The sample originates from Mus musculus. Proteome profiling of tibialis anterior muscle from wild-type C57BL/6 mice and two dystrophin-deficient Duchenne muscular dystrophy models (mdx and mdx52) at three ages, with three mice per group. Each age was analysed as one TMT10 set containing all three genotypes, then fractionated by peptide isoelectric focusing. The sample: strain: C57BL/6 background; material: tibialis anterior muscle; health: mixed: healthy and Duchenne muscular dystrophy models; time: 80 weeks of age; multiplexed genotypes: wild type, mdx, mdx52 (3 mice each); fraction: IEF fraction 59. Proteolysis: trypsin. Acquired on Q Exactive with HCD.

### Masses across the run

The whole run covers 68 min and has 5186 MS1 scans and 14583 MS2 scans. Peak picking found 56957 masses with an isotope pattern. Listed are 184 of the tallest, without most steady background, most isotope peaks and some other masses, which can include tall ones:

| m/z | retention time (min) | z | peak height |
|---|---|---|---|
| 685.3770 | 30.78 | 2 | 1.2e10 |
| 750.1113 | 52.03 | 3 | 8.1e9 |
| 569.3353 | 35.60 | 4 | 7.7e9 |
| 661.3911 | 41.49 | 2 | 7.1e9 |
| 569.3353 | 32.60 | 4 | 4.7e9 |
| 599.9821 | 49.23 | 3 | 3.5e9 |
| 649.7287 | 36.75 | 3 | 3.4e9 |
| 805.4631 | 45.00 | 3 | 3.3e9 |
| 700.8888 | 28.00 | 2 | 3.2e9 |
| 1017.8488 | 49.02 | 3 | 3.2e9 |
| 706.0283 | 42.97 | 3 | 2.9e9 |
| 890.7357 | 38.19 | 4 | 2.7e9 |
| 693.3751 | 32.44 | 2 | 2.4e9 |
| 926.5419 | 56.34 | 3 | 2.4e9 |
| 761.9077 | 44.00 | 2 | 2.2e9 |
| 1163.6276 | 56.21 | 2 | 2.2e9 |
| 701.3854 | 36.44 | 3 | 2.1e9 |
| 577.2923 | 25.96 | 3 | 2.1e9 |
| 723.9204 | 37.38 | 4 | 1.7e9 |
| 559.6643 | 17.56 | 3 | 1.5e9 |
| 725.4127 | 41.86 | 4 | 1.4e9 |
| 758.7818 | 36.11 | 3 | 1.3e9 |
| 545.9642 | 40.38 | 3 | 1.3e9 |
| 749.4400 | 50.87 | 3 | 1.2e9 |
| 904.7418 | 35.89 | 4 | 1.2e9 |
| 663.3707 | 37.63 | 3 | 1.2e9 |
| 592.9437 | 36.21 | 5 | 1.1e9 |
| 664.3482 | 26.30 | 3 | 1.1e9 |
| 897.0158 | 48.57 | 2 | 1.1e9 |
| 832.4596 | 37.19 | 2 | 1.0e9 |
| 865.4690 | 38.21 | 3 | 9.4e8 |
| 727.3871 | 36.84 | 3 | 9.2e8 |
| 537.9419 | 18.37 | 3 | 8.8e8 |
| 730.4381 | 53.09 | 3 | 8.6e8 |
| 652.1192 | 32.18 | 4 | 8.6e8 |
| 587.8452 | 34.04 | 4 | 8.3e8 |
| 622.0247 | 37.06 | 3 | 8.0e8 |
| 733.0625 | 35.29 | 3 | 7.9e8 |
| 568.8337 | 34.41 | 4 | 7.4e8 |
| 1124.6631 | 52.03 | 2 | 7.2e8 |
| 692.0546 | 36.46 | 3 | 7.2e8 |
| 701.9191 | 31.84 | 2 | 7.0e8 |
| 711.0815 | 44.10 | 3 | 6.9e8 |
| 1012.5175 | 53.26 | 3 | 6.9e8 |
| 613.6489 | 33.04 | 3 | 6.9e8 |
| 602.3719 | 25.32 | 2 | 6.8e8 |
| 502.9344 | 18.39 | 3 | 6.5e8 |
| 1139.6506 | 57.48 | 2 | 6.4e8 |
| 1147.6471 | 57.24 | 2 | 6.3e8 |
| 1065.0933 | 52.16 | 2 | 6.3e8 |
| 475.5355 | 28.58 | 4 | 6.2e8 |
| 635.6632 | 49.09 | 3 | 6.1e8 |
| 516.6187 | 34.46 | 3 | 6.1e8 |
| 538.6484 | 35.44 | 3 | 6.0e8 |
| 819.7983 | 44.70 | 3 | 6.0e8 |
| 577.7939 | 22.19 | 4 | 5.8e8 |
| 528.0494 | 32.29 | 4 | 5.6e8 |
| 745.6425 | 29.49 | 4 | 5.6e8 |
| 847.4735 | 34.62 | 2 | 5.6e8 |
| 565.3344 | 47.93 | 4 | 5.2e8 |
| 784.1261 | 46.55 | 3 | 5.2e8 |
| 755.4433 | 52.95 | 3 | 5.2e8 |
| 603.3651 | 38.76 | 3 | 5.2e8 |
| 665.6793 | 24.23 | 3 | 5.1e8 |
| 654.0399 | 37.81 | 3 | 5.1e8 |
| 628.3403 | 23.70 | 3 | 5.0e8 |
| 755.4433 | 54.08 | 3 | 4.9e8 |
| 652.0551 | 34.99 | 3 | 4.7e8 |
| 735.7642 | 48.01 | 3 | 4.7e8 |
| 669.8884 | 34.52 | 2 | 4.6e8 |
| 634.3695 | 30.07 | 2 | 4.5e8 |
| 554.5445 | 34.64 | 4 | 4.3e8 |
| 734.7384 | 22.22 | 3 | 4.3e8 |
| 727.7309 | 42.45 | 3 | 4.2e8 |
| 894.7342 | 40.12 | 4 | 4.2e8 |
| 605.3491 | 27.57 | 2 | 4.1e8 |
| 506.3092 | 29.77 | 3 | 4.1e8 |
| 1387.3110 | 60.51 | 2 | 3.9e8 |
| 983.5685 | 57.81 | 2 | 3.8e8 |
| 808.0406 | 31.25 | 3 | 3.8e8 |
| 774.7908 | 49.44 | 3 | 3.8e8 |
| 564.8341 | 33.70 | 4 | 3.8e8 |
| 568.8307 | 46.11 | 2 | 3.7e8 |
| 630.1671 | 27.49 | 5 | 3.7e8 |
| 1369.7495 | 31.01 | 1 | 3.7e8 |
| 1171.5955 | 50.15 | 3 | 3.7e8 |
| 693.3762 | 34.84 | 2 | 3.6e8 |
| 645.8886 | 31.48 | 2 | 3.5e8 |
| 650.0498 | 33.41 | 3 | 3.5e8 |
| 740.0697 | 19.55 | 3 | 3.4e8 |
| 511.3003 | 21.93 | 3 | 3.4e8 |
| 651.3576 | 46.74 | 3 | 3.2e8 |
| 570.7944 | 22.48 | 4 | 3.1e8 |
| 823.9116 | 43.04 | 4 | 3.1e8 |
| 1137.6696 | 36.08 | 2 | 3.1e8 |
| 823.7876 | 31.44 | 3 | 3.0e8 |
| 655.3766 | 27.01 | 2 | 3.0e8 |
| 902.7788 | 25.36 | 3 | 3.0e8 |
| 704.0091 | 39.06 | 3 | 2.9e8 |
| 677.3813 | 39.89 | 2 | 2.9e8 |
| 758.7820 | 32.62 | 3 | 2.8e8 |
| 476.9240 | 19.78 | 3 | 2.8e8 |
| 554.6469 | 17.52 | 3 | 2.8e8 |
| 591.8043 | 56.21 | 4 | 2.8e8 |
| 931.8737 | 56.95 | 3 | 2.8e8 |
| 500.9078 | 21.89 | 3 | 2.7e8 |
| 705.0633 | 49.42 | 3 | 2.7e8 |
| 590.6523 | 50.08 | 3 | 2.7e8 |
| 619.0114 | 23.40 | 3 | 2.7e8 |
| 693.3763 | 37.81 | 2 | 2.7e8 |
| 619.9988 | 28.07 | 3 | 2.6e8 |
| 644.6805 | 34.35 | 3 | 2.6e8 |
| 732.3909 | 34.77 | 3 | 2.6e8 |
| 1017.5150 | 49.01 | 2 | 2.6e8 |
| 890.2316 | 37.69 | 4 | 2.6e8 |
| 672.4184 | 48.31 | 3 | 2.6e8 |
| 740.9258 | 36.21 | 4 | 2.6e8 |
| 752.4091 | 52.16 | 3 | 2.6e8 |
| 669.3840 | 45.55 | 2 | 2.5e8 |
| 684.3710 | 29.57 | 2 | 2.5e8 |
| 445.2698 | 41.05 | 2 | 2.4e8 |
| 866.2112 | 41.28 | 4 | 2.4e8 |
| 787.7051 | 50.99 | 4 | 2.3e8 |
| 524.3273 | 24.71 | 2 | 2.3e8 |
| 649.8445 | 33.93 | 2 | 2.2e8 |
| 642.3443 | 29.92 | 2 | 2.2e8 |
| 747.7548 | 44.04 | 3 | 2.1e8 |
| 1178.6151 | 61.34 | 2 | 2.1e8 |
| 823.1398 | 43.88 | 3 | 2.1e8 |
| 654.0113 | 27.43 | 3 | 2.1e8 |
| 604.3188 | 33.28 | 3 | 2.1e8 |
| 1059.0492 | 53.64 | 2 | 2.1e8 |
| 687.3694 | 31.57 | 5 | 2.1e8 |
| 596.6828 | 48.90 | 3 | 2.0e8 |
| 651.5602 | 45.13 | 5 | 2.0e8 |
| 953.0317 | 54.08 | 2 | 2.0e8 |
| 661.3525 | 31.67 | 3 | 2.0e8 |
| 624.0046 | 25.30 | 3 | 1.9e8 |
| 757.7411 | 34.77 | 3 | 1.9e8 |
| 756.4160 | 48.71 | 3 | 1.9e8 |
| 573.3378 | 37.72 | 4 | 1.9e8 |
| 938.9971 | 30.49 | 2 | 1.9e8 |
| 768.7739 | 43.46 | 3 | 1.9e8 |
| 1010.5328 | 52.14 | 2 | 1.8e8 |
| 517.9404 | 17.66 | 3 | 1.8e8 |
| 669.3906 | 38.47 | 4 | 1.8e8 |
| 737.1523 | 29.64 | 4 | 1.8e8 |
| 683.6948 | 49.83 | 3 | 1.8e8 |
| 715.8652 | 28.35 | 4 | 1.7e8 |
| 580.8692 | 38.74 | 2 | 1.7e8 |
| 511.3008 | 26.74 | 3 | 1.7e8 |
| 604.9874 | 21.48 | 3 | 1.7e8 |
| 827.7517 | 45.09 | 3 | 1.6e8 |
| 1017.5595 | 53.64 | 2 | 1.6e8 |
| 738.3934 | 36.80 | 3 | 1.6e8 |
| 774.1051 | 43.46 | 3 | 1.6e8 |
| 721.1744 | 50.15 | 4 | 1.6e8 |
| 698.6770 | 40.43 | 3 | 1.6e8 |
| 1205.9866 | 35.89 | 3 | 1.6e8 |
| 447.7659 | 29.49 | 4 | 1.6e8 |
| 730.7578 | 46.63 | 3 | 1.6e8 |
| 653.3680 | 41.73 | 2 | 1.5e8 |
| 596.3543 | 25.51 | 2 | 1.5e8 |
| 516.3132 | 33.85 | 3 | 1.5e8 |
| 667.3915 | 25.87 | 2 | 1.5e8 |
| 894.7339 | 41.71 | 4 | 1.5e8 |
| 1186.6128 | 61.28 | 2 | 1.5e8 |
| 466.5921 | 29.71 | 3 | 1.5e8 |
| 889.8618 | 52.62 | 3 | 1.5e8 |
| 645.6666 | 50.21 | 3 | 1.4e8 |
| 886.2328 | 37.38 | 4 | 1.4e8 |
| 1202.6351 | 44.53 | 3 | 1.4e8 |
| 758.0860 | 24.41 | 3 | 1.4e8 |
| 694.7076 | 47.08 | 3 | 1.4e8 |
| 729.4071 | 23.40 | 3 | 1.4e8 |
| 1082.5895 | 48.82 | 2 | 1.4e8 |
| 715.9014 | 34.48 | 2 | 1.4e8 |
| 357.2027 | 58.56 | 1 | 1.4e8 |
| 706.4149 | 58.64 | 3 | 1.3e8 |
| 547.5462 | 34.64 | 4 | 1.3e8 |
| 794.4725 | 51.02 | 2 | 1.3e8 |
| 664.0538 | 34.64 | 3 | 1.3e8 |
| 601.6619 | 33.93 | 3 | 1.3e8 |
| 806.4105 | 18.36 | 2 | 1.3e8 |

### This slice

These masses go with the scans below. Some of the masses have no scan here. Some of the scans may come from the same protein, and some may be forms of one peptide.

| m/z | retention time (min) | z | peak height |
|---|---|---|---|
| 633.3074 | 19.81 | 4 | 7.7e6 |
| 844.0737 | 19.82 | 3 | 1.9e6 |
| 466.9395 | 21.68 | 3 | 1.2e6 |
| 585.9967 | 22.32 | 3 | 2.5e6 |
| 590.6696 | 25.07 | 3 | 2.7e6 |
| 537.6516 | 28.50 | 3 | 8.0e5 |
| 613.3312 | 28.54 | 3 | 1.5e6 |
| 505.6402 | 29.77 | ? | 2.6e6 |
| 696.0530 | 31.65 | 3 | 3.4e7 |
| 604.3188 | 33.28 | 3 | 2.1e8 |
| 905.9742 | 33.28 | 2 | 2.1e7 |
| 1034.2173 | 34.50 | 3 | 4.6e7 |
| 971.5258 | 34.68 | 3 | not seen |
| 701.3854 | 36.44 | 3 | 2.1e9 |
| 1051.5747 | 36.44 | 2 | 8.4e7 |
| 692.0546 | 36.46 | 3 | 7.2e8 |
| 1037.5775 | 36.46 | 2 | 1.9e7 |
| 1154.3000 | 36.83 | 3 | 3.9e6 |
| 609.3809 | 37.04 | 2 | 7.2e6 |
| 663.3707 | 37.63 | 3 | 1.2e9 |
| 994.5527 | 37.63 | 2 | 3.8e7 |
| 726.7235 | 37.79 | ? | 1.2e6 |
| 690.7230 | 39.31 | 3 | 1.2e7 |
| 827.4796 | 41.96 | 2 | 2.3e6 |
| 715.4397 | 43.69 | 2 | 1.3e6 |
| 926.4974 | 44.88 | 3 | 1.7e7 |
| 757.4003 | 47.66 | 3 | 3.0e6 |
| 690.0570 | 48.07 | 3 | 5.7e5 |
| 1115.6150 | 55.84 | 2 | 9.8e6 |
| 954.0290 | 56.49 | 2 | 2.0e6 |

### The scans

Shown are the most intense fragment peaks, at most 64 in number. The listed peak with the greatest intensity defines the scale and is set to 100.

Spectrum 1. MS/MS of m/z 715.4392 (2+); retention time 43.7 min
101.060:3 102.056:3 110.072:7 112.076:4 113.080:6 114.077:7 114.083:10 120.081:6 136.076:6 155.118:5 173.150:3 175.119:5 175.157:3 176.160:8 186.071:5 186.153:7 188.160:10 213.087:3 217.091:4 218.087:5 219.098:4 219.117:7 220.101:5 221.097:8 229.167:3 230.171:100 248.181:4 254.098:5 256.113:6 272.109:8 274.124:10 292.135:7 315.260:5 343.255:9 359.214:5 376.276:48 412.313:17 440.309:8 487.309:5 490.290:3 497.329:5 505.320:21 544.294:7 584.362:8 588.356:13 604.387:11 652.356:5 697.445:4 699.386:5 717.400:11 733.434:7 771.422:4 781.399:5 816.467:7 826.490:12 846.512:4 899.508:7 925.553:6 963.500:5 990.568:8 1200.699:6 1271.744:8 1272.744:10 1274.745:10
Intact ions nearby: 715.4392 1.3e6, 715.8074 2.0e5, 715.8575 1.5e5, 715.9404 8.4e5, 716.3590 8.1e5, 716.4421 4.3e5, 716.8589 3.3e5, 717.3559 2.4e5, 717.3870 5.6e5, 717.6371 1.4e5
Rank 1: [TMT6plex]-PIGSLEVEK[TMT6plex] (very high)
Protein: Nebulin (Neb, A0A571BF58)
Ion assignments: 102.056 (E immonium); 230.171 (tag ion); 376.276 (y1); 412.313 (a2); 440.309 (b2); 487.309 (y2-18); 497.329 (b3); 505.320 (y2); 584.362 (b4); 604.387 (y3); 697.445 (b5); 733.434 (y4); 826.490 (b6); 846.512 (y5); 925.553 (b7); 990.568 (y7)

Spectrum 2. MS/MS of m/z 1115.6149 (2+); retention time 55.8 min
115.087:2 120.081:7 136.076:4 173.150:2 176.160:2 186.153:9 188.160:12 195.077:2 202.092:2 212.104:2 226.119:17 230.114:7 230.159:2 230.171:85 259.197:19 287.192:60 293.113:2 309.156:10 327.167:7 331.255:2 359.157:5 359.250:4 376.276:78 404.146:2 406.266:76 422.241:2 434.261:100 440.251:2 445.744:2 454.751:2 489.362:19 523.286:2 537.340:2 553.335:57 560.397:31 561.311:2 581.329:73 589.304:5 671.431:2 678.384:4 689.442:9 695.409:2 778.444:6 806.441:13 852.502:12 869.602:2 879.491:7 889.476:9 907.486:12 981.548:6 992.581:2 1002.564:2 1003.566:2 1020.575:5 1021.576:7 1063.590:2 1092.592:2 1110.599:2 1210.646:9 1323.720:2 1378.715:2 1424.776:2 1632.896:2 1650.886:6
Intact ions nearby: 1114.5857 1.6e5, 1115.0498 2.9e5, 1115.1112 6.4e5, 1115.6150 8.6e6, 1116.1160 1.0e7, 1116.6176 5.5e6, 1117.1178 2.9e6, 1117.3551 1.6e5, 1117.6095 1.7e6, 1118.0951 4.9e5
Rank 1: [TMT6plex]-GFFPQTITQEYEAIK[TMT6plex] (very high)
Protein: Nebulin (Neb, A0A571BF58)
Ion assignments: 120.081 (F immonium); 136.076 (Y immonium); 212.104 (internal QT-18); 226.119 (internal PQ); 230.114 (internal QT); 230.171 (tag ion); 259.197 (a1); 287.192 (b1); 293.113 (internal EY); 309.156 (internal PQT-18); 327.167 (internal PQT); 359.157 (internal TQE); 359.250 (y1-17); 376.276 (y1); 406.266 (a2); 434.261 (b2); 440.251 (internal PQTI); 489.362 (y2); 553.335 (a3); 560.397 (y3); 581.329 (b3); 671.431 (y4-18); 678.384 (b4); 689.442 (y4); 778.444 (a5); 806.441 (b5); 852.502 (y5); 879.491 (a6); 889.476 (b6-18); 907.486 (b6); 981.548 (y6); 992.581 (a7); 1002.564 (b7-18); 1003.566 (b7-18 isotope); 1020.575 (b7); 1092.592 (y7-17); 1210.646 (y8); 1323.720 (y9); 1378.715 (b10); 1424.776 (y10)

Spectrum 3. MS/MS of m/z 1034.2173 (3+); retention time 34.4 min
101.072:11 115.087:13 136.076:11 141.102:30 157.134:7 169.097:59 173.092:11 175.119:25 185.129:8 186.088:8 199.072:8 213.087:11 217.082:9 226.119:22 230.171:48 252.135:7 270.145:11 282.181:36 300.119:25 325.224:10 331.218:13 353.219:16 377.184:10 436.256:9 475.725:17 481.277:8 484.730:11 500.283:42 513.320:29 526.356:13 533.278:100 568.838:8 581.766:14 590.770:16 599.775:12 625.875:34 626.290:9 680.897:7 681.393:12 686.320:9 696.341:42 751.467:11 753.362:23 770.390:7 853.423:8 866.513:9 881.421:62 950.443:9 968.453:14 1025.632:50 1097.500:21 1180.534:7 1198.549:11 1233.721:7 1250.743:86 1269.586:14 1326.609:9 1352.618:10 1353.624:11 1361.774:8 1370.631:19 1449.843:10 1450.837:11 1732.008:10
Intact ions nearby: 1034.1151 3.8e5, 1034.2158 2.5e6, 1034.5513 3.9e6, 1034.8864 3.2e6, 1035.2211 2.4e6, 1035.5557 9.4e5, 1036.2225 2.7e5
Rank 1: [TMT6plex]-TSDYGQSETATPALAQPQPAK[TMT6plex]PVER (very high)
Protein: Nebulin (Neb, A0A571BF58)
Ion assignments: 101.072 (Q immonium); 136.076 (Y immonium); 141.102 (internal PA-28); 157.134 (internal AL-28); 169.097 (internal PA); 173.092 (internal TA); 175.119 (y1); 185.129 (internal AL); 186.088 (internal GQ); 199.072 (internal SE-18); 217.082 (internal SE); 226.119 (internal QP); 230.171 (tag ion); 252.135 (internal ATP-18); 270.145 (internal ATP); 282.181 (internal PAL); 331.218 (b1); 353.219 (internal PALA); 481.277 (internal PALAQ); 500.283 (y4); 513.320 (y7(2+)); 526.356 (internal PAK[TMT6plex]); 533.278 (b3); 568.838 (y8-17(2+)); 625.875 (y9(2+)); 680.897 (y10-18(2+)); 681.393 (y10-17(2+)); 696.341 (b4); 751.467 (internal PQPAK[TMT6plex]); 753.362 (b5); 853.423 (a6); 881.421 (b6); 950.443 (b7-18); 968.453 (b7); 1025.632 (y7); 1097.500 (b8); 1180.534 (b9-18); 1198.549 (b9); 1233.721 (y9-17); 1250.743 (y9); 1269.586 (b10); 1352.618 (b11-18); 1353.624 (b11-18 isotope); 1361.774 (y10-17); 1370.631 (b11); 1449.843 (y11); 1450.837 (y11 isotope)

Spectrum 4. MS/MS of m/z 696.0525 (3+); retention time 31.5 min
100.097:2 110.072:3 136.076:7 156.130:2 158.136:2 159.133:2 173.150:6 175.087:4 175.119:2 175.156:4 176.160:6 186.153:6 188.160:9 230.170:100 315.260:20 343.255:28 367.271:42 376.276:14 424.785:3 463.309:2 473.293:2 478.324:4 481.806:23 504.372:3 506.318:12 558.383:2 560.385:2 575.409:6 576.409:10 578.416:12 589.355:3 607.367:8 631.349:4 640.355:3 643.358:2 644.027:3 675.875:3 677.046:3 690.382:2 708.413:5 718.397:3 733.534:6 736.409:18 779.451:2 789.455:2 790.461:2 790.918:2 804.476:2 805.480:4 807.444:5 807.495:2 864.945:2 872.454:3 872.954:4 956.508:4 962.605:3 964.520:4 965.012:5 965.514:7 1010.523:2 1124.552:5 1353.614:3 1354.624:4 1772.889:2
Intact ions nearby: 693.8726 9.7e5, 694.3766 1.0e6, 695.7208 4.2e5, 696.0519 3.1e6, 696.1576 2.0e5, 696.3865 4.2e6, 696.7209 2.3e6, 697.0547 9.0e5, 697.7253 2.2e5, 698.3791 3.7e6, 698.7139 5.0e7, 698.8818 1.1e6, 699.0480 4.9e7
Rank 1: [TMT6plex]-LYTEAW[Oxidation]DNDK[TMT6plex]K[TMT6plex] (moderate)
Protein: Nebulin (Neb, A0A571BF58), if the peptide is right
Ion assignments: 136.076 (Y immonium); 230.170 (tag ion); 315.260 (a1); 343.255 (b1); 367.271 (y2(2+)); 376.276 (y1); 424.785 (y3(2+)); 473.293 (y4-17(2+)); 478.324 (a2); 481.806 (y4(2+)); 506.318 (b2); 589.355 (b3-18); 607.367 (b3); 631.349 (y6-18(2+)); 640.355 (y6(2+)); 675.875 (y7(2+)); 690.382 (precursor-17(3+)); 708.413 (a4); 718.397 (b4-18); 733.534 (y2); 736.409 (b4); 779.451 (a5); 790.918 (y9(2+)); 807.444 (b5); 872.454 (y10(2+)); 872.954 (y10(2+) isotope); 962.605 (y4); 1124.552 (b7); 1353.614 (b9); 1354.624 (b9 isotope)

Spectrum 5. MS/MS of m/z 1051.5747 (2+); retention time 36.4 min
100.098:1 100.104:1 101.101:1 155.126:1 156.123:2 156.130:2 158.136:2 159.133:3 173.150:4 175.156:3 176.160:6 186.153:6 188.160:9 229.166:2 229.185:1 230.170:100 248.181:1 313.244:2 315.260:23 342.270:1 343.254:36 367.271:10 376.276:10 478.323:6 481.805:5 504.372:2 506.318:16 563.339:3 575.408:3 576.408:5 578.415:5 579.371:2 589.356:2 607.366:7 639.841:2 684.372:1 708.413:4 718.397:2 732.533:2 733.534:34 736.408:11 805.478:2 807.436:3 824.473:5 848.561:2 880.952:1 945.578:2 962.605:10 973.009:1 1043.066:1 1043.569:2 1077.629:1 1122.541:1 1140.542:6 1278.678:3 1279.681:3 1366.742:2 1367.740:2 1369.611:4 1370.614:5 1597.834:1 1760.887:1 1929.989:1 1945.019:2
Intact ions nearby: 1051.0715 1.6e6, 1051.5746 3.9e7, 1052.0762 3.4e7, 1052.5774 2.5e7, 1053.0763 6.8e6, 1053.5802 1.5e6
Rank 1: [TMT6plex]-LYTEAW[Dioxidation]DNDK[TMT6plex]K[TMT6plex] (high)
Protein: Nebulin (Neb, A0A571BF58)
Ion assignments: 230.170 (tag ion); 315.260 (a1); 343.254 (b1); 376.276 (y1); 478.323 (a2); 506.318 (b2); 579.371 (a3); 589.356 (b3-18); 607.366 (b3); 639.841 (y6-17(2+)); 708.413 (a4); 718.397 (b4-18); 733.534 (y2); 736.408 (b4); 848.561 (y3); 945.578 (y4-17); 962.605 (y4); 1043.066 (precursor-17(2+)); 1043.569 (precursor-17(2+) isotope); 1077.629 (y5); 1122.541 (b7-18); 1140.542 (b7); 1278.678 (y6-17); 1279.681 (y6-17 isotope); 1366.742 (y7); 1367.740 (y7 isotope); 1369.611 (b9); 1370.614 (b9 isotope)

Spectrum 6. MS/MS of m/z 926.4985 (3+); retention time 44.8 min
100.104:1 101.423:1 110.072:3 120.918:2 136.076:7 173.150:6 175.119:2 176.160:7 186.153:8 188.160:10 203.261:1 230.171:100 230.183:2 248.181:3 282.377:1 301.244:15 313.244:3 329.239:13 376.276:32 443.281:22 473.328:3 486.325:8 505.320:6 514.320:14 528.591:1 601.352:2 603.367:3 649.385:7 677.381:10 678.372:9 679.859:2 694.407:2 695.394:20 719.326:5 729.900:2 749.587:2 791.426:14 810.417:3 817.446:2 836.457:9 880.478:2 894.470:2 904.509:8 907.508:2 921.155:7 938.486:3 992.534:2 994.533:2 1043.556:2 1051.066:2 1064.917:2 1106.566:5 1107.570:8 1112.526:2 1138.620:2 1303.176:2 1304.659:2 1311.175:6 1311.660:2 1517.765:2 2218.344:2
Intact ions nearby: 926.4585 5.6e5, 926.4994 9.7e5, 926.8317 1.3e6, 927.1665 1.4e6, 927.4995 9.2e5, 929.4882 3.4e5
Rank 1: [TMT6plex]-VNAYNLSDNVYK[TMT6plex]QDW[Trp->Kynurenin]EK[TMT6plex] (high)
Protein: Nebulin (Neb, A0A571BF58)
Ion assignments: 136.076 (Y immonium); 230.171 (tag ion); 301.244 (a1); 329.239 (b1); 376.276 (y1); 443.281 (b2); 486.325 (a3); 505.320 (y2); 514.320 (b3); 601.352 (internal K[TMT6plex]QD); 649.385 (a4); 677.381 (b4); 678.372 (y3-17); 695.394 (y3); 729.900 (y7(2+)); 791.426 (b5); 810.417 (y4); 836.457 (y9(2+)); 904.509 (b6); 938.486 (y5); 1106.566 (b8)

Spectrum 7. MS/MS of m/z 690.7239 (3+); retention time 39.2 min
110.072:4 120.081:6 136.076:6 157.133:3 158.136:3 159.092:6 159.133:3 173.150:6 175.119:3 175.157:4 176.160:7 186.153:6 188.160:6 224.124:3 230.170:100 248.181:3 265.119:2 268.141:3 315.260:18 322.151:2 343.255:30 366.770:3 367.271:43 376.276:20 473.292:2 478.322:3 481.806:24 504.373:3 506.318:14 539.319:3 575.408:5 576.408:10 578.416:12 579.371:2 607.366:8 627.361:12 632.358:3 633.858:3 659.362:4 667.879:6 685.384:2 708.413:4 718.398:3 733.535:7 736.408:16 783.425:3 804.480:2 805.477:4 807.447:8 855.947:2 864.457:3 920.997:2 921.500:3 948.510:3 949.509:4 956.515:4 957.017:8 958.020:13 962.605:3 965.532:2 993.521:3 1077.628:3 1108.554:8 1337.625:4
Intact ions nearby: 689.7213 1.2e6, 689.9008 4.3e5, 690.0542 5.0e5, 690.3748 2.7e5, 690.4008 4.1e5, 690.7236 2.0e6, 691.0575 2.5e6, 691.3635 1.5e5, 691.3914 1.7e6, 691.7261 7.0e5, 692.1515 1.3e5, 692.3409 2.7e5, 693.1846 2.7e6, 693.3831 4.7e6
Compared with scan 5, this peptide measures about 31.98 Da lighter. Recurring here: that scan's b1, b2, b3, b4, y1, y2, y4 and y5. Moved by the same mass: that scan's b7 to 1108.554, b9 to 1337.625.
Rank 1: [TMT6plex]-LYTEAWDNDK[TMT6plex]K[TMT6plex] (very high)
Protein: Nebulin (Neb, A0A571BF58)
Ion assignments: 136.076 (Y immonium); 159.092 (W immonium); 230.170 (tag ion); 265.119 (internal YT); 315.260 (a1); 343.255 (b1); 367.271 (y2(2+)); 376.276 (y1); 473.292 (y4-17(2+)); 478.322 (a2); 481.806 (y4(2+)); 506.318 (b2); 539.319 (y5(2+)); 579.371 (a3); 607.366 (b3); 632.358 (y6(2+)); 659.362 (y7-17(2+)); 667.879 (y7(2+)); 708.413 (a4); 718.398 (b4-18); 733.535 (y2); 736.408 (b4); 807.447 (b5); 855.947 (y10-17(2+)); 864.457 (y10(2+)); 962.605 (y4); 965.532 (a6); 993.521 (b6); 1077.628 (y5); 1108.554 (b7); 1337.625 (b9)

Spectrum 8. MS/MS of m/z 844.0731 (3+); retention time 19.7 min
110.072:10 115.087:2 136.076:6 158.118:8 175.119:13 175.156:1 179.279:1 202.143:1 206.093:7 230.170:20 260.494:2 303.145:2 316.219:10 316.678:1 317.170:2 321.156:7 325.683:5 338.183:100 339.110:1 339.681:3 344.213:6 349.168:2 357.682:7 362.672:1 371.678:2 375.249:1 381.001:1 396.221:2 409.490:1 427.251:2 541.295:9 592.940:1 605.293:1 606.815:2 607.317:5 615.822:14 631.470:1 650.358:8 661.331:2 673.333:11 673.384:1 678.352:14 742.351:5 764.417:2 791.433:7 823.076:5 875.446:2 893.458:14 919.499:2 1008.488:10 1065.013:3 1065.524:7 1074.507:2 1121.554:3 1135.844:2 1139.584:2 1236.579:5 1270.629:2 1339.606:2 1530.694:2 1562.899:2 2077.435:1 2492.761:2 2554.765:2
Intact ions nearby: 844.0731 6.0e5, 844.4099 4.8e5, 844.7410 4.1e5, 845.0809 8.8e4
Rank 1: [TMT6plex]-NM[Oxidation]NHIQSDN[Deamidated]EYK[TMT6plex]QDYR (very low)
Protein: Nebulin (Neb, A0A571BF58), if the peptide is right
Ion assignments: 110.072 (H immonium); 136.076 (Y immonium); 175.119 (y1); 230.170 (tag ion); 316.219 (a1); 321.156 (y2-17); 338.183 (y2); 344.213 (b1); 362.672 (b4-18(2+)); 371.678 (b4(2+)); 427.251 (b2-64); 541.295 (b3-64); 605.293 (b3); 606.815 (y7-18(2+)); 615.822 (y7(2+)); 673.333 (y8(2+)); 678.352 (b4-64); 742.351 (b4); 764.417 (internal YK[TMT6plex]QD); 791.433 (b5-64); 919.499 (b6-64); 1121.554 (b8-64); 1236.579 (b9-64); 1530.694 (y10-17)

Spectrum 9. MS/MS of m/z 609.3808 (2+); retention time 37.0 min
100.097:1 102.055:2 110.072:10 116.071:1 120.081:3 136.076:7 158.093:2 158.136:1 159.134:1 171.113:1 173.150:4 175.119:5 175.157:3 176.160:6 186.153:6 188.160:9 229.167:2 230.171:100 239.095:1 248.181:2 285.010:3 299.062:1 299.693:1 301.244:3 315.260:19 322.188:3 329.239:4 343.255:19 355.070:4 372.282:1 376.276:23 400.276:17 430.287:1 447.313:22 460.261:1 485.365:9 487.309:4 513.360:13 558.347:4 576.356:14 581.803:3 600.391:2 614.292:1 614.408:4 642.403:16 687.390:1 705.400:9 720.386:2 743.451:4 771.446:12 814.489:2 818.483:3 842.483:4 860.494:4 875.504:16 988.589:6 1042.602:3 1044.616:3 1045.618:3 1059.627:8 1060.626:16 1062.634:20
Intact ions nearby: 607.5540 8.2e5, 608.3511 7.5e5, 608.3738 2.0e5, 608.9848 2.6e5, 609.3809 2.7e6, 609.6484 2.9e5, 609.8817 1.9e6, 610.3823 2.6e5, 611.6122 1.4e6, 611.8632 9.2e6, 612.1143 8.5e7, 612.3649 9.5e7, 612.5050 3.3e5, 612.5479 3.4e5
Rank 1: [TMT6plex]-LGLEEAK[TMT6plex] (very high)
Protein: Nebulin (Neb, A0A571BF58)
Ion assignments: 102.055 (E immonium); 171.113 (internal GL); 230.171 (tag ion); 315.260 (a1); 343.255 (b1); 372.282 (a2); 376.276 (y1); 400.276 (b2); 430.287 (y2-17); 447.313 (y2); 485.365 (a3); 513.360 (b3); 558.347 (y3-18); 576.356 (y3); 614.408 (a4); 642.403 (b4); 687.390 (y4-18); 705.400 (y4); 743.451 (a5); 771.446 (b5); 814.489 (a6); 818.483 (y5); 842.483 (b6); 875.504 (y6)

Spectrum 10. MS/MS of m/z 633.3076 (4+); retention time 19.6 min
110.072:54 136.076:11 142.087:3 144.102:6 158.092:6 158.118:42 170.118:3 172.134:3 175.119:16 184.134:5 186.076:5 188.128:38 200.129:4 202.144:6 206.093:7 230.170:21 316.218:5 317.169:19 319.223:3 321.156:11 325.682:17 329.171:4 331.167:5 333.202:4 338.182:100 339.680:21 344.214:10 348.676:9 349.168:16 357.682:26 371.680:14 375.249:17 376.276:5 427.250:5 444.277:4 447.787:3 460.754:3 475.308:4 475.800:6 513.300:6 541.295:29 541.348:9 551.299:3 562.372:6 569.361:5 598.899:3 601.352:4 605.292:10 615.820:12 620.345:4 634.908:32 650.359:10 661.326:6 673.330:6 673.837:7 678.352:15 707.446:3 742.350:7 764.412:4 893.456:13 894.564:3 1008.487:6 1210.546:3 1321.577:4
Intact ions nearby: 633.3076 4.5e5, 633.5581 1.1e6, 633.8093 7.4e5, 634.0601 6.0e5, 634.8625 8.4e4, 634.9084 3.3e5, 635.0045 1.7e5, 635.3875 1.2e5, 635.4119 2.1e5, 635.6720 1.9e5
Rank 1: [TMT6plex]-NM[Oxidation]NHIQSDN[Deamidated]EYK[TMT6plex]QDYR (high)
Protein: Nebulin (Neb, A0A571BF58)
Ion assignments: 110.072 (H immonium); 136.076 (Y immonium); 158.092 (y1-17); 175.119 (y1); 230.170 (tag ion); 316.218 (a1); 321.156 (y2-17); 338.182 (y2); 344.214 (b1); 371.680 (b4(2+)); 427.250 (b2-64); 541.295 (b3-64); 551.299 (y6(2+)); 601.352 (internal K[TMT6plex]QD); 605.292 (b3); 615.820 (y7(2+)); 673.330 (y8(2+)); 673.837 (y8(2+) isotope); 678.352 (b4-64); 742.350 (b4); 764.412 (internal YK[TMT6plex]QD)

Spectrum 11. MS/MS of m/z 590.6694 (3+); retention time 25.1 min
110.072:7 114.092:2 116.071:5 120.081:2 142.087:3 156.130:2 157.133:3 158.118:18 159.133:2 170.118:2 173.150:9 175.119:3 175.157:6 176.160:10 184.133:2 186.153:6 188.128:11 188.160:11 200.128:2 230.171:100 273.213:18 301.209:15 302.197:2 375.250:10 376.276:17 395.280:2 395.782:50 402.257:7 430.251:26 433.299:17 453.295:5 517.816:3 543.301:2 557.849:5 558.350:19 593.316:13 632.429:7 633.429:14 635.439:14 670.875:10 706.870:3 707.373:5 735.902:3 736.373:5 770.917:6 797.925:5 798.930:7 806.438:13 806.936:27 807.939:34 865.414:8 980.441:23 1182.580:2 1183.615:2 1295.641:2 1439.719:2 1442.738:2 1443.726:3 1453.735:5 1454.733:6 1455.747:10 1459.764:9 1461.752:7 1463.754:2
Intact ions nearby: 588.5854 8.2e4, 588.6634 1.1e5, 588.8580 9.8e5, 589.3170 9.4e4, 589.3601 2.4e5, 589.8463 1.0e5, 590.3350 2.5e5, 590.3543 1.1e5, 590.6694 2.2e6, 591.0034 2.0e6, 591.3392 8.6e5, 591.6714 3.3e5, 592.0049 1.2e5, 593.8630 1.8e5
Rank 1: [TMT6plex]-AEYE[Methyl]EDK[TMT6plex]GK[TMT6plex] (high)
Protein: Nebulin (Neb, A0A571BF58)
Ion assignments: 230.171 (tag ion); 273.213 (a1); 301.209 (b1); 376.276 (y1); 395.782 (y3(2+)); 402.257 (a2); 430.251 (b2); 433.299 (y2); 453.295 (y4(2+)); 517.816 (y5(2+)); 593.316 (b3); 670.875 (y7(2+)); 736.373 (b4); 865.414 (b5); 980.441 (b6)

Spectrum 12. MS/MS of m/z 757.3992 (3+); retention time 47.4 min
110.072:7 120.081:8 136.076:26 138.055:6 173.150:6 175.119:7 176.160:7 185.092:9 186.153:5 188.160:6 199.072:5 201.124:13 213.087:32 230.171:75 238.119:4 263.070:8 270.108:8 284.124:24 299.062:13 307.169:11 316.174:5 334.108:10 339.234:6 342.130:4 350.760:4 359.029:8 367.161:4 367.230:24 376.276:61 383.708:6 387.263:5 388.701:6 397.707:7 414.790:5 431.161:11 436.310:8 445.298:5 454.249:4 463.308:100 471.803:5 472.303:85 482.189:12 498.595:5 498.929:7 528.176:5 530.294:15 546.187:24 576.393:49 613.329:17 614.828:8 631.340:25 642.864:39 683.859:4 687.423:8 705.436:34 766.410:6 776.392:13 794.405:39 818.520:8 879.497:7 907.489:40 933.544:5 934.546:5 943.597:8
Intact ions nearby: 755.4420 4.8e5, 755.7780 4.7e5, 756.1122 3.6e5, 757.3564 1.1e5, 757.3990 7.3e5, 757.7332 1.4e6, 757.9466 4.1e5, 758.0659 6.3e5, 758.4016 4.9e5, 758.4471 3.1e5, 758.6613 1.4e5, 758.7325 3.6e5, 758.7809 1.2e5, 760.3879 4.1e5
Rank 1: [TMT6plex]-HYTYLPDAM[Oxidation]DLELSK[TMT6plex] (high); or [TMT6plex]-HYTYLP[Oxidation]DAMDLELSK[TMT6plex] (very low)
Protein: Nebulin (Neb, A0A571BF58)
Ion assignments, assuming the first: 110.072 (H immonium); 136.076 (Y immonium); 185.092 (internal PD-28); 201.124 (internal LS); 213.087 (internal PD); 230.171 (tag ion); 263.070 (internal M[Oxidation]D); 284.124 (internal PDA); 307.169 (b3-18(2+)); 316.174 (b3(2+)); 334.108 (internal DAM[Oxidation]); 339.234 (a1); 367.230 (b1); 376.276 (y1); 388.701 (b4-18(2+)); 397.707 (b4(2+)); 431.161 (internal PDAM[Oxidation]); 445.298 (y2-18); 454.249 (b5(2+)); 463.308 (y2); 530.294 (b2); 546.187 (internal PDAM[Oxidation]D); 576.393 (y3); 613.329 (b3-18); 631.340 (b3); 687.423 (y4-18); 705.436 (y4); 766.410 (a4); 776.392 (b4-18); 794.405 (b4); 818.520 (y5); 879.497 (a5); 907.489 (b5); 933.544 (y6); 934.546 (y6 isotope)

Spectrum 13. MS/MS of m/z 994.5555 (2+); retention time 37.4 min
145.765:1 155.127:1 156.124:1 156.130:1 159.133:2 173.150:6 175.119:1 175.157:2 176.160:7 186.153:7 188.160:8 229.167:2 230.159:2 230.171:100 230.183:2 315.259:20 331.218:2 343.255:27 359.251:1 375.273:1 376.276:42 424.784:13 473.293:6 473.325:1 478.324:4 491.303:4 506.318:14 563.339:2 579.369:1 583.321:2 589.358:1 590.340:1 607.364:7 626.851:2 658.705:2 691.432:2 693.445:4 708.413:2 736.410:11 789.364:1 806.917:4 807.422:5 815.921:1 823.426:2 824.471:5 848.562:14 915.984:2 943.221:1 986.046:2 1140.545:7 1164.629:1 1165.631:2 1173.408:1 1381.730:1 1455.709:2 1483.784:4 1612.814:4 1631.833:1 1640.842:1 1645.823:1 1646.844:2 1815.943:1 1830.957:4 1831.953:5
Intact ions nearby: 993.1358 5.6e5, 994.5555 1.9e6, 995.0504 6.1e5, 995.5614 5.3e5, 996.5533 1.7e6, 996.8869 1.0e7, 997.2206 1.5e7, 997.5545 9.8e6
Rank 1: [TMT6plex]-LYTEAW[Dioxidation]DK[TMT6plex]DK[TMT6plex] (high)
Protein: Nebulin (Neb, A0A571BF58)
Ion assignments: 230.171 (tag ion); 315.259 (a1); 343.255 (b1); 359.251 (y1-17); 376.276 (y1); 473.293 (y2-18); 478.324 (a2); 491.303 (y2); 506.318 (b2); 579.369 (a3); 589.358 (b3-18); 607.364 (b3); 626.851 (y6(2+)); 708.413 (a4); 736.410 (b4); 806.917 (b9(2+)); 807.422 (b9(2+) isotope); 823.426 (y9(2+)); 848.562 (y3); 986.046 (precursor-17(2+)); 1140.545 (b7); 1164.629 (y5-17); 1165.631 (y5-17 isotope); 1381.730 (y7); 1612.814 (b9)

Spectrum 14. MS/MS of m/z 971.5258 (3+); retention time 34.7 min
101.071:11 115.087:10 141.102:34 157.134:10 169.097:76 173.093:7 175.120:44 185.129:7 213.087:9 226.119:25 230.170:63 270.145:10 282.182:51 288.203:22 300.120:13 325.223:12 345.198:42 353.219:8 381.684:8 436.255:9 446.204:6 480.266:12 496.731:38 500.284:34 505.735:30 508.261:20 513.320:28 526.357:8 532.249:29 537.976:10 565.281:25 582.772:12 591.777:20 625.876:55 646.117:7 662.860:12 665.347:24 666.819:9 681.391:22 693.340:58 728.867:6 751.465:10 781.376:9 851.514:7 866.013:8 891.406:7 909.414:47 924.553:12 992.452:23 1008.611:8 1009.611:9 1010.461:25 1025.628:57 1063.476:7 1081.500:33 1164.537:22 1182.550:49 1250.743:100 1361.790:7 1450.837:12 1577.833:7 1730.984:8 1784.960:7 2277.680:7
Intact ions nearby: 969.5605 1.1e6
Relative to scan 3, this peptide measures about 188.07 Da lighter. Recurring here: that scan's y1, y4, y7, y7(2+), y9 and y9(2+). Moved by the same mass: that scan's b3 to 345.198 (b1 here), b4 to 508.261 (b2 here), b5 to 565.281 (b3 here), b6 to 693.340 (b4 here), b8 to 909.414 (b6 here).
Rank 1: [TMT6plex]-DYGQSETATPALAQPQPAK[TMT6plex]PVER (very high)
Protein: Nebulin (Neb, A0A571BF58)
Ion assignments: 101.071 (Q immonium); 141.102 (internal PA-28); 157.134 (internal AL-28); 169.097 (internal PA); 173.093 (internal TA); 175.120 (y1); 185.129 (internal AL); 226.119 (internal QP); 230.170 (tag ion); 270.145 (internal ATP); 282.182 (internal PAL); 345.198 (b1); 353.219 (internal PALA); 480.266 (a2); 500.284 (y4); 508.261 (b2); 513.320 (y7(2+)); 526.357 (internal PAK[TMT6plex]); 565.281 (b3); 625.876 (y9(2+)); 665.347 (a4); 681.391 (y10-17(2+)); 693.340 (b4); 751.465 (internal PQPAK[TMT6plex]); 851.514 (internal PAK[TMT6plex]PVE); 866.013 (y14(2+)); 891.406 (b6-18); 909.414 (b6); 992.452 (b7-18); 1008.611 (y7-17); 1009.611 (y7-17 isotope); 1010.461 (b7); 1025.628 (y7); 1081.500 (b8); 1164.537 (b9-18); 1182.550 (b9); 1250.743 (y9)

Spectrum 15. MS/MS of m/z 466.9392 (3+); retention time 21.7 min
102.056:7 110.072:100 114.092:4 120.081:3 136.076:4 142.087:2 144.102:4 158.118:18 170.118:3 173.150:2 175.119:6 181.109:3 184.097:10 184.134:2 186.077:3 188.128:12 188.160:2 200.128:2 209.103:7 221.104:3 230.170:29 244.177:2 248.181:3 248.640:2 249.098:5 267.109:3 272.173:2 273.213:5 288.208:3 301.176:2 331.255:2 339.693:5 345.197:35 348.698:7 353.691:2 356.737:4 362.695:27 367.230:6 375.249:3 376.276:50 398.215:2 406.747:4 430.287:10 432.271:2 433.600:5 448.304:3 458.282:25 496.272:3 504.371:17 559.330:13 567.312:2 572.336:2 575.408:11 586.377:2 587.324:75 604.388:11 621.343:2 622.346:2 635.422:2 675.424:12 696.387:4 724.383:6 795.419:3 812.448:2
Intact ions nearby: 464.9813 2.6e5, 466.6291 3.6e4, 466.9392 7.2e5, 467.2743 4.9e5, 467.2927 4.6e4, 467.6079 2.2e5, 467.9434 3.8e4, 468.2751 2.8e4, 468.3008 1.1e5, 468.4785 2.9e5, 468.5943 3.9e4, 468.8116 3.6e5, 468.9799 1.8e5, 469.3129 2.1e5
Rank 1: [TMT6plex]-DIEHAK[Succinyl]K[TMT6plex] (high)
Protein: Nebulin (Neb, A0A571BF58)
Ion assignments: 102.056 (E immonium); 110.072 (H immonium); 181.109 (internal HA-28); 209.103 (internal HA); 230.170 (tag ion); 249.098 (internal EH-18); 267.109 (internal EH); 345.197 (b1); 353.691 (b4-18(2+)); 362.695 (b4(2+)); 376.276 (y1); 398.215 (b5(2+)); 406.747 (y4(2+)); 430.287 (a2); 458.282 (b2); 559.330 (a3); 586.377 (y2-18); 587.324 (b3); 604.388 (y2); 675.424 (y3); 696.387 (a4); 724.383 (b4); 795.419 (b5)

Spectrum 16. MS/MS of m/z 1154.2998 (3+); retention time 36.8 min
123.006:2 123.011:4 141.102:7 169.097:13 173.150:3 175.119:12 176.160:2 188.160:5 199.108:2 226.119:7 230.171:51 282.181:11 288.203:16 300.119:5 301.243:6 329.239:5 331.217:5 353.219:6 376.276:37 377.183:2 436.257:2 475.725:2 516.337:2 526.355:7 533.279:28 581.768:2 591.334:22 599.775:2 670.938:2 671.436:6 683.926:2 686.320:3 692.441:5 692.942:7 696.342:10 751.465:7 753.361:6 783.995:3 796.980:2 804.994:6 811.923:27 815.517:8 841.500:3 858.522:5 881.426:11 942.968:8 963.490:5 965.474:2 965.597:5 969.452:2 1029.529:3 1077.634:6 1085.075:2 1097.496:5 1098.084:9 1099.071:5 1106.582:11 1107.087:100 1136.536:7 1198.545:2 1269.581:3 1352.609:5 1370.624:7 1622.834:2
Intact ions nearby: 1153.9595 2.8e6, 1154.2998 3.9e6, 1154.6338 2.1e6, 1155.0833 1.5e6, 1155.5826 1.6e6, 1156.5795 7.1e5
Rank 1: [TMT6plex]-TSDYGQSETATPALAQPQ[Deamidated]PAK[TMT6plex]PVERK[TMT6plex] selected as M+2 (high)
Protein: Nebulin (Neb, A0A571BF58)
Ion assignments: 230.171 (tag ion); 282.181 (internal PAL); 331.217 (b1); 353.219 (internal PALA); 376.276 (y1); 526.355 (internal PAK[TMT6plex]); 533.279 (b3); 696.342 (b4); 753.361 (b5); 804.994 (y10(2+)); 881.426 (b6); 1097.496 (b8); 1198.545 (b9); 1269.581 (b10); 1352.609 (b11-18); 1370.624 (b11)

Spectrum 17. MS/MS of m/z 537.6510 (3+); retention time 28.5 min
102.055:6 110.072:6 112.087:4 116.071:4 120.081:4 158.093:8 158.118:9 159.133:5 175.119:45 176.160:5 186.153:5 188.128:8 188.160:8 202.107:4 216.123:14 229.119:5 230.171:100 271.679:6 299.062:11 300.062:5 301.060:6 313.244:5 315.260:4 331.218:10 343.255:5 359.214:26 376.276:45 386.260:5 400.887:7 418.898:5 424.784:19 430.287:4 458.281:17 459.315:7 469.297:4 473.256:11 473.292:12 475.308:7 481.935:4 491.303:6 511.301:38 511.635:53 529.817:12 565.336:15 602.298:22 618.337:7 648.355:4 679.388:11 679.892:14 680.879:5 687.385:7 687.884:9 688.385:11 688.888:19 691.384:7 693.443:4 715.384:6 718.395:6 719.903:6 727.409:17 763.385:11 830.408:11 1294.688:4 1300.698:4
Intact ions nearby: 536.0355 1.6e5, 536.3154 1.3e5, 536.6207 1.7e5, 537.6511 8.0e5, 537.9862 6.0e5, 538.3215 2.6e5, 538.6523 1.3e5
Rank 1: [TMT6plex]-EVW[Trp->Kynurenin]DK[TMT6plex]DK[TMT6plex] (high)
Protein: Nebulin (Neb, A0A571BF58)
Ion assignments: 102.055 (E immonium); 230.171 (tag ion); 331.218 (a1); 359.214 (b1); 376.276 (y1); 424.784 (y3(2+)); 430.287 (a2); 458.281 (b2); 473.292 (y2-18); 491.303 (y2); 618.337 (b6(2+)); 648.355 (b3); 763.385 (b4)

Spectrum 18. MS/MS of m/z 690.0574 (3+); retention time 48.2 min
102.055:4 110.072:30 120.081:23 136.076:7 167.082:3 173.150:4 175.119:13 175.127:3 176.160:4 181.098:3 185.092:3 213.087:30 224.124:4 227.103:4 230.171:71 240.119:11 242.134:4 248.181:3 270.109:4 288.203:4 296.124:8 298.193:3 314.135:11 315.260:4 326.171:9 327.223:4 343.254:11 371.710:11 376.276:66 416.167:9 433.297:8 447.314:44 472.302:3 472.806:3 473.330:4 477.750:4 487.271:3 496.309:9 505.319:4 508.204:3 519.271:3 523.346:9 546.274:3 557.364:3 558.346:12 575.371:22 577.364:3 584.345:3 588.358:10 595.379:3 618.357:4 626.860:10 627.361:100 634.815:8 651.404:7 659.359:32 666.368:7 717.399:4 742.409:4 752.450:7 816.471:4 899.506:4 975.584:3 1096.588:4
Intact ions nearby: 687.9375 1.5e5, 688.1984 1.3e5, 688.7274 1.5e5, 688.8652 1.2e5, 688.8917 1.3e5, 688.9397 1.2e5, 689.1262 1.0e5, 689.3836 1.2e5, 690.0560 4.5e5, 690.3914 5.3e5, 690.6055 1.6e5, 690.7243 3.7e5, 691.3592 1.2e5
Rank 1: [TMT6plex]-IH[Oxidation]VM[Oxidation]PDTPDILQAK[TMT6plex] (high)
Protein: Nebulin (Neb, A0A571BF58)
Ion assignments: 110.072 (H immonium); 230.171 (tag ion); 296.124 (internal PDT-18); 298.193 (b3(2+)); 314.135 (internal PDT); 315.260 (a1); 326.171 (internal PDI); 343.254 (b1); 371.710 (b4(2+)); 376.276 (y1); 447.314 (y2); 477.750 (b6(2+)); 496.309 (b2); 519.271 (b7-18(2+)); 557.364 (y3-18); 558.346 (y3-17); 575.371 (y3); 577.364 (b3-18); 595.379 (b3); 742.409 (b4)

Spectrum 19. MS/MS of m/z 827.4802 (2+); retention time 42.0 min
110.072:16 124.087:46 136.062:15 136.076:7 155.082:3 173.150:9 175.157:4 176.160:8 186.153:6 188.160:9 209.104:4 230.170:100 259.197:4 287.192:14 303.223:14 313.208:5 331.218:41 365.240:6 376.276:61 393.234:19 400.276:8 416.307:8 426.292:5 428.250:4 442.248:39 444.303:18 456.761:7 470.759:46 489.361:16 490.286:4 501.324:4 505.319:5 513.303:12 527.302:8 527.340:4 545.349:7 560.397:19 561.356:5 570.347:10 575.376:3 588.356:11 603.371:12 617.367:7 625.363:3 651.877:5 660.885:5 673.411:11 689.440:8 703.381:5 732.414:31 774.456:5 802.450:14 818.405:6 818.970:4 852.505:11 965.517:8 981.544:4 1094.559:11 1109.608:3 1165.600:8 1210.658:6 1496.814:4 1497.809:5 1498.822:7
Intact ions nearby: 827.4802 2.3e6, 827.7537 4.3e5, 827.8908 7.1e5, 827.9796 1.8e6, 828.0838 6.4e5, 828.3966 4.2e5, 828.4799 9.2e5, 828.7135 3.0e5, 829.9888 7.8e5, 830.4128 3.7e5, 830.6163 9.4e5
Relative to scan 2, the neutral mass is about 576.27 Da lighter. Shared peaks include that scan's y1, y2, y3, y4, y5, y6 and y8. Shifted by that mass: scan 2's b6 to 331.218 (b1 here), b7 to 444.303 (b2 here), b10 to 802.450 (b5 here).
Rank 1: [TMT6plex]-TITQEYEAIK[TMT6plex] (very high)
Protein: Nebulin (Neb, A0A571BF58)
Ion assignments: 136.076 (Y immonium); 230.170 (tag ion); 303.223 (a1); 331.218 (b1); 376.276 (y1); 416.307 (a2); 426.292 (b2-18); 444.303 (b2); 489.361 (y2); 527.340 (b3-18); 545.349 (b3); 560.397 (y3); 673.411 (b4); 689.440 (y4); 774.456 (a5); 802.450 (b5); 818.970 (precursor-17(2+)); 852.505 (y5); 965.517 (b6); 981.544 (y6); 1094.559 (b7); 1109.608 (y7); 1165.600 (b8); 1210.658 (y8)

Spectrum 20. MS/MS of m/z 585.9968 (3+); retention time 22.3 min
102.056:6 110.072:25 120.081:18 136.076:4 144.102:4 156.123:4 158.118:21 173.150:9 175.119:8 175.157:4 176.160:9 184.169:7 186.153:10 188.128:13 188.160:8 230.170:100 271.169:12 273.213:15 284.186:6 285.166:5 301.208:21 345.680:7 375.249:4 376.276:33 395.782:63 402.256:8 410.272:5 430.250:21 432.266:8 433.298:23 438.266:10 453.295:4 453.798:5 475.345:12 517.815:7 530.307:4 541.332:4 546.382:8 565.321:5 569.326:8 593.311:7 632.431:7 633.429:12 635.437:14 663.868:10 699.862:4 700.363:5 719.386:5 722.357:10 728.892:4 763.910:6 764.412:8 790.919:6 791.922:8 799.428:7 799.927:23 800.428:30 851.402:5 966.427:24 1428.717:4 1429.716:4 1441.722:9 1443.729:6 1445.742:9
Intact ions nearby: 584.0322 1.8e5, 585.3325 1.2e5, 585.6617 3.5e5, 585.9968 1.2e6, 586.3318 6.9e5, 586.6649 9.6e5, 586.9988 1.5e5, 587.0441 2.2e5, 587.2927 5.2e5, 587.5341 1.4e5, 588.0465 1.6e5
Against scan 11, this peptide measures about 14.02 Da lighter. The peaks in common include that scan's b1, b2, b3, y1, y2, y3(2+), y4(2+) and y5(2+). Shifted by that mass, divided by the ion's charge: scan 11's b4 to 722.357, b5 to 851.402, b6 to 966.427, y7(2+) to 663.868.
Rank 1: [TMT6plex]-AEYEEDK[TMT6plex]GK[TMT6plex] (very high)
Protein: Nebulin (Neb, A0A571BF58)
Ion assignments: 102.056 (E immonium); 136.076 (Y immonium); 230.170 (tag ion); 273.213 (a1); 301.208 (b1); 376.276 (y1); 395.782 (y3(2+)); 402.256 (a2); 430.250 (b2); 433.298 (y2); 453.295 (y4(2+)); 517.815 (y5(2+)); 565.321 (a3); 593.311 (b3); 663.868 (y7(2+)); 719.386 (y8-18(2+)); 722.357 (b4); 851.402 (b5); 966.427 (b6)

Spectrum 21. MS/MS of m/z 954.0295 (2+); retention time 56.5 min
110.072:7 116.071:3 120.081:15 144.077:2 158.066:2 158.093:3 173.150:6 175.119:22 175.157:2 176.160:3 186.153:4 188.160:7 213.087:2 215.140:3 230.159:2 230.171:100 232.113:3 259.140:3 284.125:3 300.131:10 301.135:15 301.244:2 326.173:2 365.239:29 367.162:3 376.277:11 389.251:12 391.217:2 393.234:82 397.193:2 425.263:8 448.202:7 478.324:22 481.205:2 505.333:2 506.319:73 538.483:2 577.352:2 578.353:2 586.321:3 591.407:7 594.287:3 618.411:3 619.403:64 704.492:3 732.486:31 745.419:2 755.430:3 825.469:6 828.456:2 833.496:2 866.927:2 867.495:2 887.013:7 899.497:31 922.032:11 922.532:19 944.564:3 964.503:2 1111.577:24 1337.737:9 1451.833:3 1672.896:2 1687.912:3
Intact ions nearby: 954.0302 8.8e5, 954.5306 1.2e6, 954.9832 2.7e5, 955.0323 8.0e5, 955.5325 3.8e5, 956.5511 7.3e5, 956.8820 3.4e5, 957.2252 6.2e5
Rank 1: [TMT6plex]-YILLPDAM[Oxidation]NIELTR (very high)
Protein: Nebulin (Neb, A0A571BF58)
Ion assignments: 158.093 (y1-17); 175.119 (y1); 213.087 (internal PD); 215.140 (internal LT); 230.171 (tag ion); 259.140 (y2-17); 284.125 (internal PDA); 326.173 (internal LPD); 365.239 (a1); 389.251 (y3); 393.234 (b1); 478.324 (a2); 506.319 (b2); 591.407 (a3); 619.403 (b3); 704.492 (a4); 732.486 (b4); 745.419 (y6); 828.456 (y7-64); 899.497 (y8-64); 922.032 (precursor-64(2+)); 922.532 (precursor-64(2+) isotope); 944.564 (b6); 1111.577 (y10-64); 1337.737 (y12-64)

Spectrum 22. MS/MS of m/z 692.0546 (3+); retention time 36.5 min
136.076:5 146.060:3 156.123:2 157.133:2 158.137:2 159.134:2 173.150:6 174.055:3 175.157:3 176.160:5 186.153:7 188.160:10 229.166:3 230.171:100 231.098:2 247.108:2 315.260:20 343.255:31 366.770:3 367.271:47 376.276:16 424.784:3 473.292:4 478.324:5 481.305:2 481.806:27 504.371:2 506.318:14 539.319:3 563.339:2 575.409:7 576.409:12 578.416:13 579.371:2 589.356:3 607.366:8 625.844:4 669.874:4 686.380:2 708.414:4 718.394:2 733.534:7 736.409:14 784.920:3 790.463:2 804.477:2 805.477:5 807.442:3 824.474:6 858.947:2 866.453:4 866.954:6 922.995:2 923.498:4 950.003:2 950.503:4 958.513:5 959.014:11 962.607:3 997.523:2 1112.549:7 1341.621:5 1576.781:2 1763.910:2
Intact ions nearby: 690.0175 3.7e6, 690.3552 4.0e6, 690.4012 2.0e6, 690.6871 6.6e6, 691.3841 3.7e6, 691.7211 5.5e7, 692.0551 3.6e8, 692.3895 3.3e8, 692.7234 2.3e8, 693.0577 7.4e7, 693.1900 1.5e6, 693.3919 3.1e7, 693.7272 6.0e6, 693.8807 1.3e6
Compared with scan 7, this peptide measures about 3.99 Da heavier. Recurring here: scan 7's b4, b5, y1, y2, y2(2+), y4, y4(2+) and y5(2+). Shifted by that mass, divided by the ion's charge: that scan's b6 to 997.523, b7 to 1112.549, b9 to 1341.621, y7(2+) to 669.874, y10(2+) to 866.453.
Rank 1: [TMT6plex]-LYTEAW[Trp->Kynurenin]DNDK[TMT6plex]K[TMT6plex] (high)
Protein: Nebulin (Neb, A0A571BF58)
Ion assignments: 136.076 (Y immonium); 230.171 (tag ion); 231.098 (internal TE); 315.260 (a1); 343.255 (b1); 367.271 (y2(2+)); 376.276 (y1); 424.784 (y3(2+)); 473.292 (y4-17(2+)); 478.324 (a2); 481.806 (y4(2+)); 506.318 (b2); 539.319 (y5(2+)); 579.371 (a3); 589.356 (b3-18); 607.366 (b3); 625.844 (y6-17(2+)); 669.874 (y7(2+)); 686.380 (precursor-17(3+)); 708.414 (a4); 718.394 (b4-18); 733.534 (y2); 736.409 (b4); 784.920 (y9(2+)); 807.442 (b5); 866.453 (y10(2+)); 866.954 (y10(2+) isotope); 962.607 (y4); 997.523 (b6); 1112.549 (b7); 1341.621 (b9)

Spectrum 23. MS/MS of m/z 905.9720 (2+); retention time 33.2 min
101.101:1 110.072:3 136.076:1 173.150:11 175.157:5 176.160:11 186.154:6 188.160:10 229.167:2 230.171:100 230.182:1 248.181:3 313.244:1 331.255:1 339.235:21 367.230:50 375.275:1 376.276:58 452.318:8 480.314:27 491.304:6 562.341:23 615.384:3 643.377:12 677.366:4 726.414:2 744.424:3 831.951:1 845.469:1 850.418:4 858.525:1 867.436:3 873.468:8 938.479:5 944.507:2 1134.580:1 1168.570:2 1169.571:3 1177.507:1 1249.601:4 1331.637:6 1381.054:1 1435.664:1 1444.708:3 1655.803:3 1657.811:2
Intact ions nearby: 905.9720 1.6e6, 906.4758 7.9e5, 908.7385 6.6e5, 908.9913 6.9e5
Rank 1: [TMT6plex]-HLYTEAW[Trp->Kynurenin]DADK[TMT6plex] (high)
Protein: Nebulin (Neb, A0A571BF58)
Ion assignments: 110.072 (H immonium); 136.076 (Y immonium); 230.171 (tag ion); 339.235 (a1); 367.230 (b1); 376.276 (y1); 452.318 (a2); 480.314 (b2); 491.304 (y2); 562.341 (y3); 615.384 (a3); 643.377 (b3); 677.366 (y4); 726.414 (b4-18); 744.424 (b4); 845.469 (a5); 850.418 (y5-17); 867.436 (y5); 873.468 (b5); 938.479 (y6); 944.507 (b6); 1134.580 (b7); 1168.570 (y8); 1249.601 (b8); 1331.637 (y9); 1435.664 (b10); 1444.708 (y10)

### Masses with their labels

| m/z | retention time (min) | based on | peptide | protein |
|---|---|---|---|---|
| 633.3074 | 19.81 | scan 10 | [TMT6plex]-NM[Oxidation]NHIQSDN[Deamidated]EYK[TMT6plex]QDYR | Neb |
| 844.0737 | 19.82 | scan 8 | [TMT6plex]-NM[Oxidation]NHIQSDN[Deamidated]EYK[TMT6plex]QDYR (only a guess) | Neb, if the peptide is right |
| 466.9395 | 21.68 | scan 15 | [TMT6plex]-DIEHAK[Succinyl]K[TMT6plex] | Neb |
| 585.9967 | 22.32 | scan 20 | [TMT6plex]-AEYEEDK[TMT6plex]GK[TMT6plex] | Neb |
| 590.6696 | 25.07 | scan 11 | [TMT6plex]-AEYE[Methyl]EDK[TMT6plex]GK[TMT6plex] | Neb |
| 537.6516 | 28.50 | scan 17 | [TMT6plex]-EVW[Trp->Kynurenin]DK[TMT6plex]DK[TMT6plex] | Neb |
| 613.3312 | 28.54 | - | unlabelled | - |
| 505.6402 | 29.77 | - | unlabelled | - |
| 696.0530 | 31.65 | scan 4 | [TMT6plex]-LYTEAW[Oxidation]DNDK[TMT6plex]K[TMT6plex] (uncertain) | Neb, if the peptide is right |
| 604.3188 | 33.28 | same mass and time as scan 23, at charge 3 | [TMT6plex]-HLYTEAW[Trp->Kynurenin]DADK[TMT6plex] | Neb |
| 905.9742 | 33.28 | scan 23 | [TMT6plex]-HLYTEAW[Trp->Kynurenin]DADK[TMT6plex] | Neb |
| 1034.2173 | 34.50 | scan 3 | [TMT6plex]-TSDYGQSETATPALAQPQPAK[TMT6plex]PVER | Neb |
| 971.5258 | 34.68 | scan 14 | [TMT6plex]-DYGQSETATPALAQPQPAK[TMT6plex]PVER | Neb |
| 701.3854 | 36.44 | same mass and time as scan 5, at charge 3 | [TMT6plex]-LYTEAW[Dioxidation]DNDK[TMT6plex]K[TMT6plex] | Neb |
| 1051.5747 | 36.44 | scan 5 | [TMT6plex]-LYTEAW[Dioxidation]DNDK[TMT6plex]K[TMT6plex] | Neb |
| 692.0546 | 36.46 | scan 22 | [TMT6plex]-LYTEAW[Trp->Kynurenin]DNDK[TMT6plex]K[TMT6plex] | Neb |
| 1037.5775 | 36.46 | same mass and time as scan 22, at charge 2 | [TMT6plex]-LYTEAW[Trp->Kynurenin]DNDK[TMT6plex]K[TMT6plex] | Neb |
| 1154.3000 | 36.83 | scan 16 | [TMT6plex]-TSDYGQSETATPALAQPQ[Deamidated]PAK[TMT6plex]PVERK[TMT6plex] selected as M+2 | Neb |
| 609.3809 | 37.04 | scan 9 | [TMT6plex]-LGLEEAK[TMT6plex] | Neb |
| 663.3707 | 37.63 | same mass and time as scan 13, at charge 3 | [TMT6plex]-LYTEAW[Dioxidation]DK[TMT6plex]DK[TMT6plex] | Neb |
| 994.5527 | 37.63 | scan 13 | [TMT6plex]-LYTEAW[Dioxidation]DK[TMT6plex]DK[TMT6plex] | Neb |
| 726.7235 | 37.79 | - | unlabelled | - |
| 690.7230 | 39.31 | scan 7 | [TMT6plex]-LYTEAWDNDK[TMT6plex]K[TMT6plex] | Neb |
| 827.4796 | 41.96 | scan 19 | [TMT6plex]-TITQEYEAIK[TMT6plex] | Neb |
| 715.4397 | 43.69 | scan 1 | [TMT6plex]-PIGSLEVEK[TMT6plex] | Neb |
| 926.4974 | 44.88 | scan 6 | [TMT6plex]-VNAYNLSDNVYK[TMT6plex]QDW[Trp->Kynurenin]EK[TMT6plex] | Neb |
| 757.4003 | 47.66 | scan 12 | [TMT6plex]-HYTYLPDAM[Oxidation]DLELSK[TMT6plex] (site uncertain) | Neb |
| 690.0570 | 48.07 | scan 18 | [TMT6plex]-IH[Oxidation]VM[Oxidation]PDTPDILQAK[TMT6plex] | Neb |
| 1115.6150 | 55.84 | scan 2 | [TMT6plex]-GFFPQTITQEYEAIK[TMT6plex] | Neb |
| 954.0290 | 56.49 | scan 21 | [TMT6plex]-YILLPDAM[Oxidation]NIELTR | Neb |

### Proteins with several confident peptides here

- Scans 1, 2, 3, 5, 6, 7, 9, 10, 11, 12, 13, 14, 15, 16, 17, 18, 19, 20, 21, 22 and 23: 18 peptides of Nebulin (Neb, A0A571BF58). These scans cover residues 39-64, 151-157, 464-478, 546-562, 702-710, 1162-1176, 1446-1454, 2139-2168, 2243-2256, 2755-2761, 2960-2969, 3689-3699, 3931-3941 and 4664-4670 of its 7523 residues. Scans 4 and 8 may belong here too.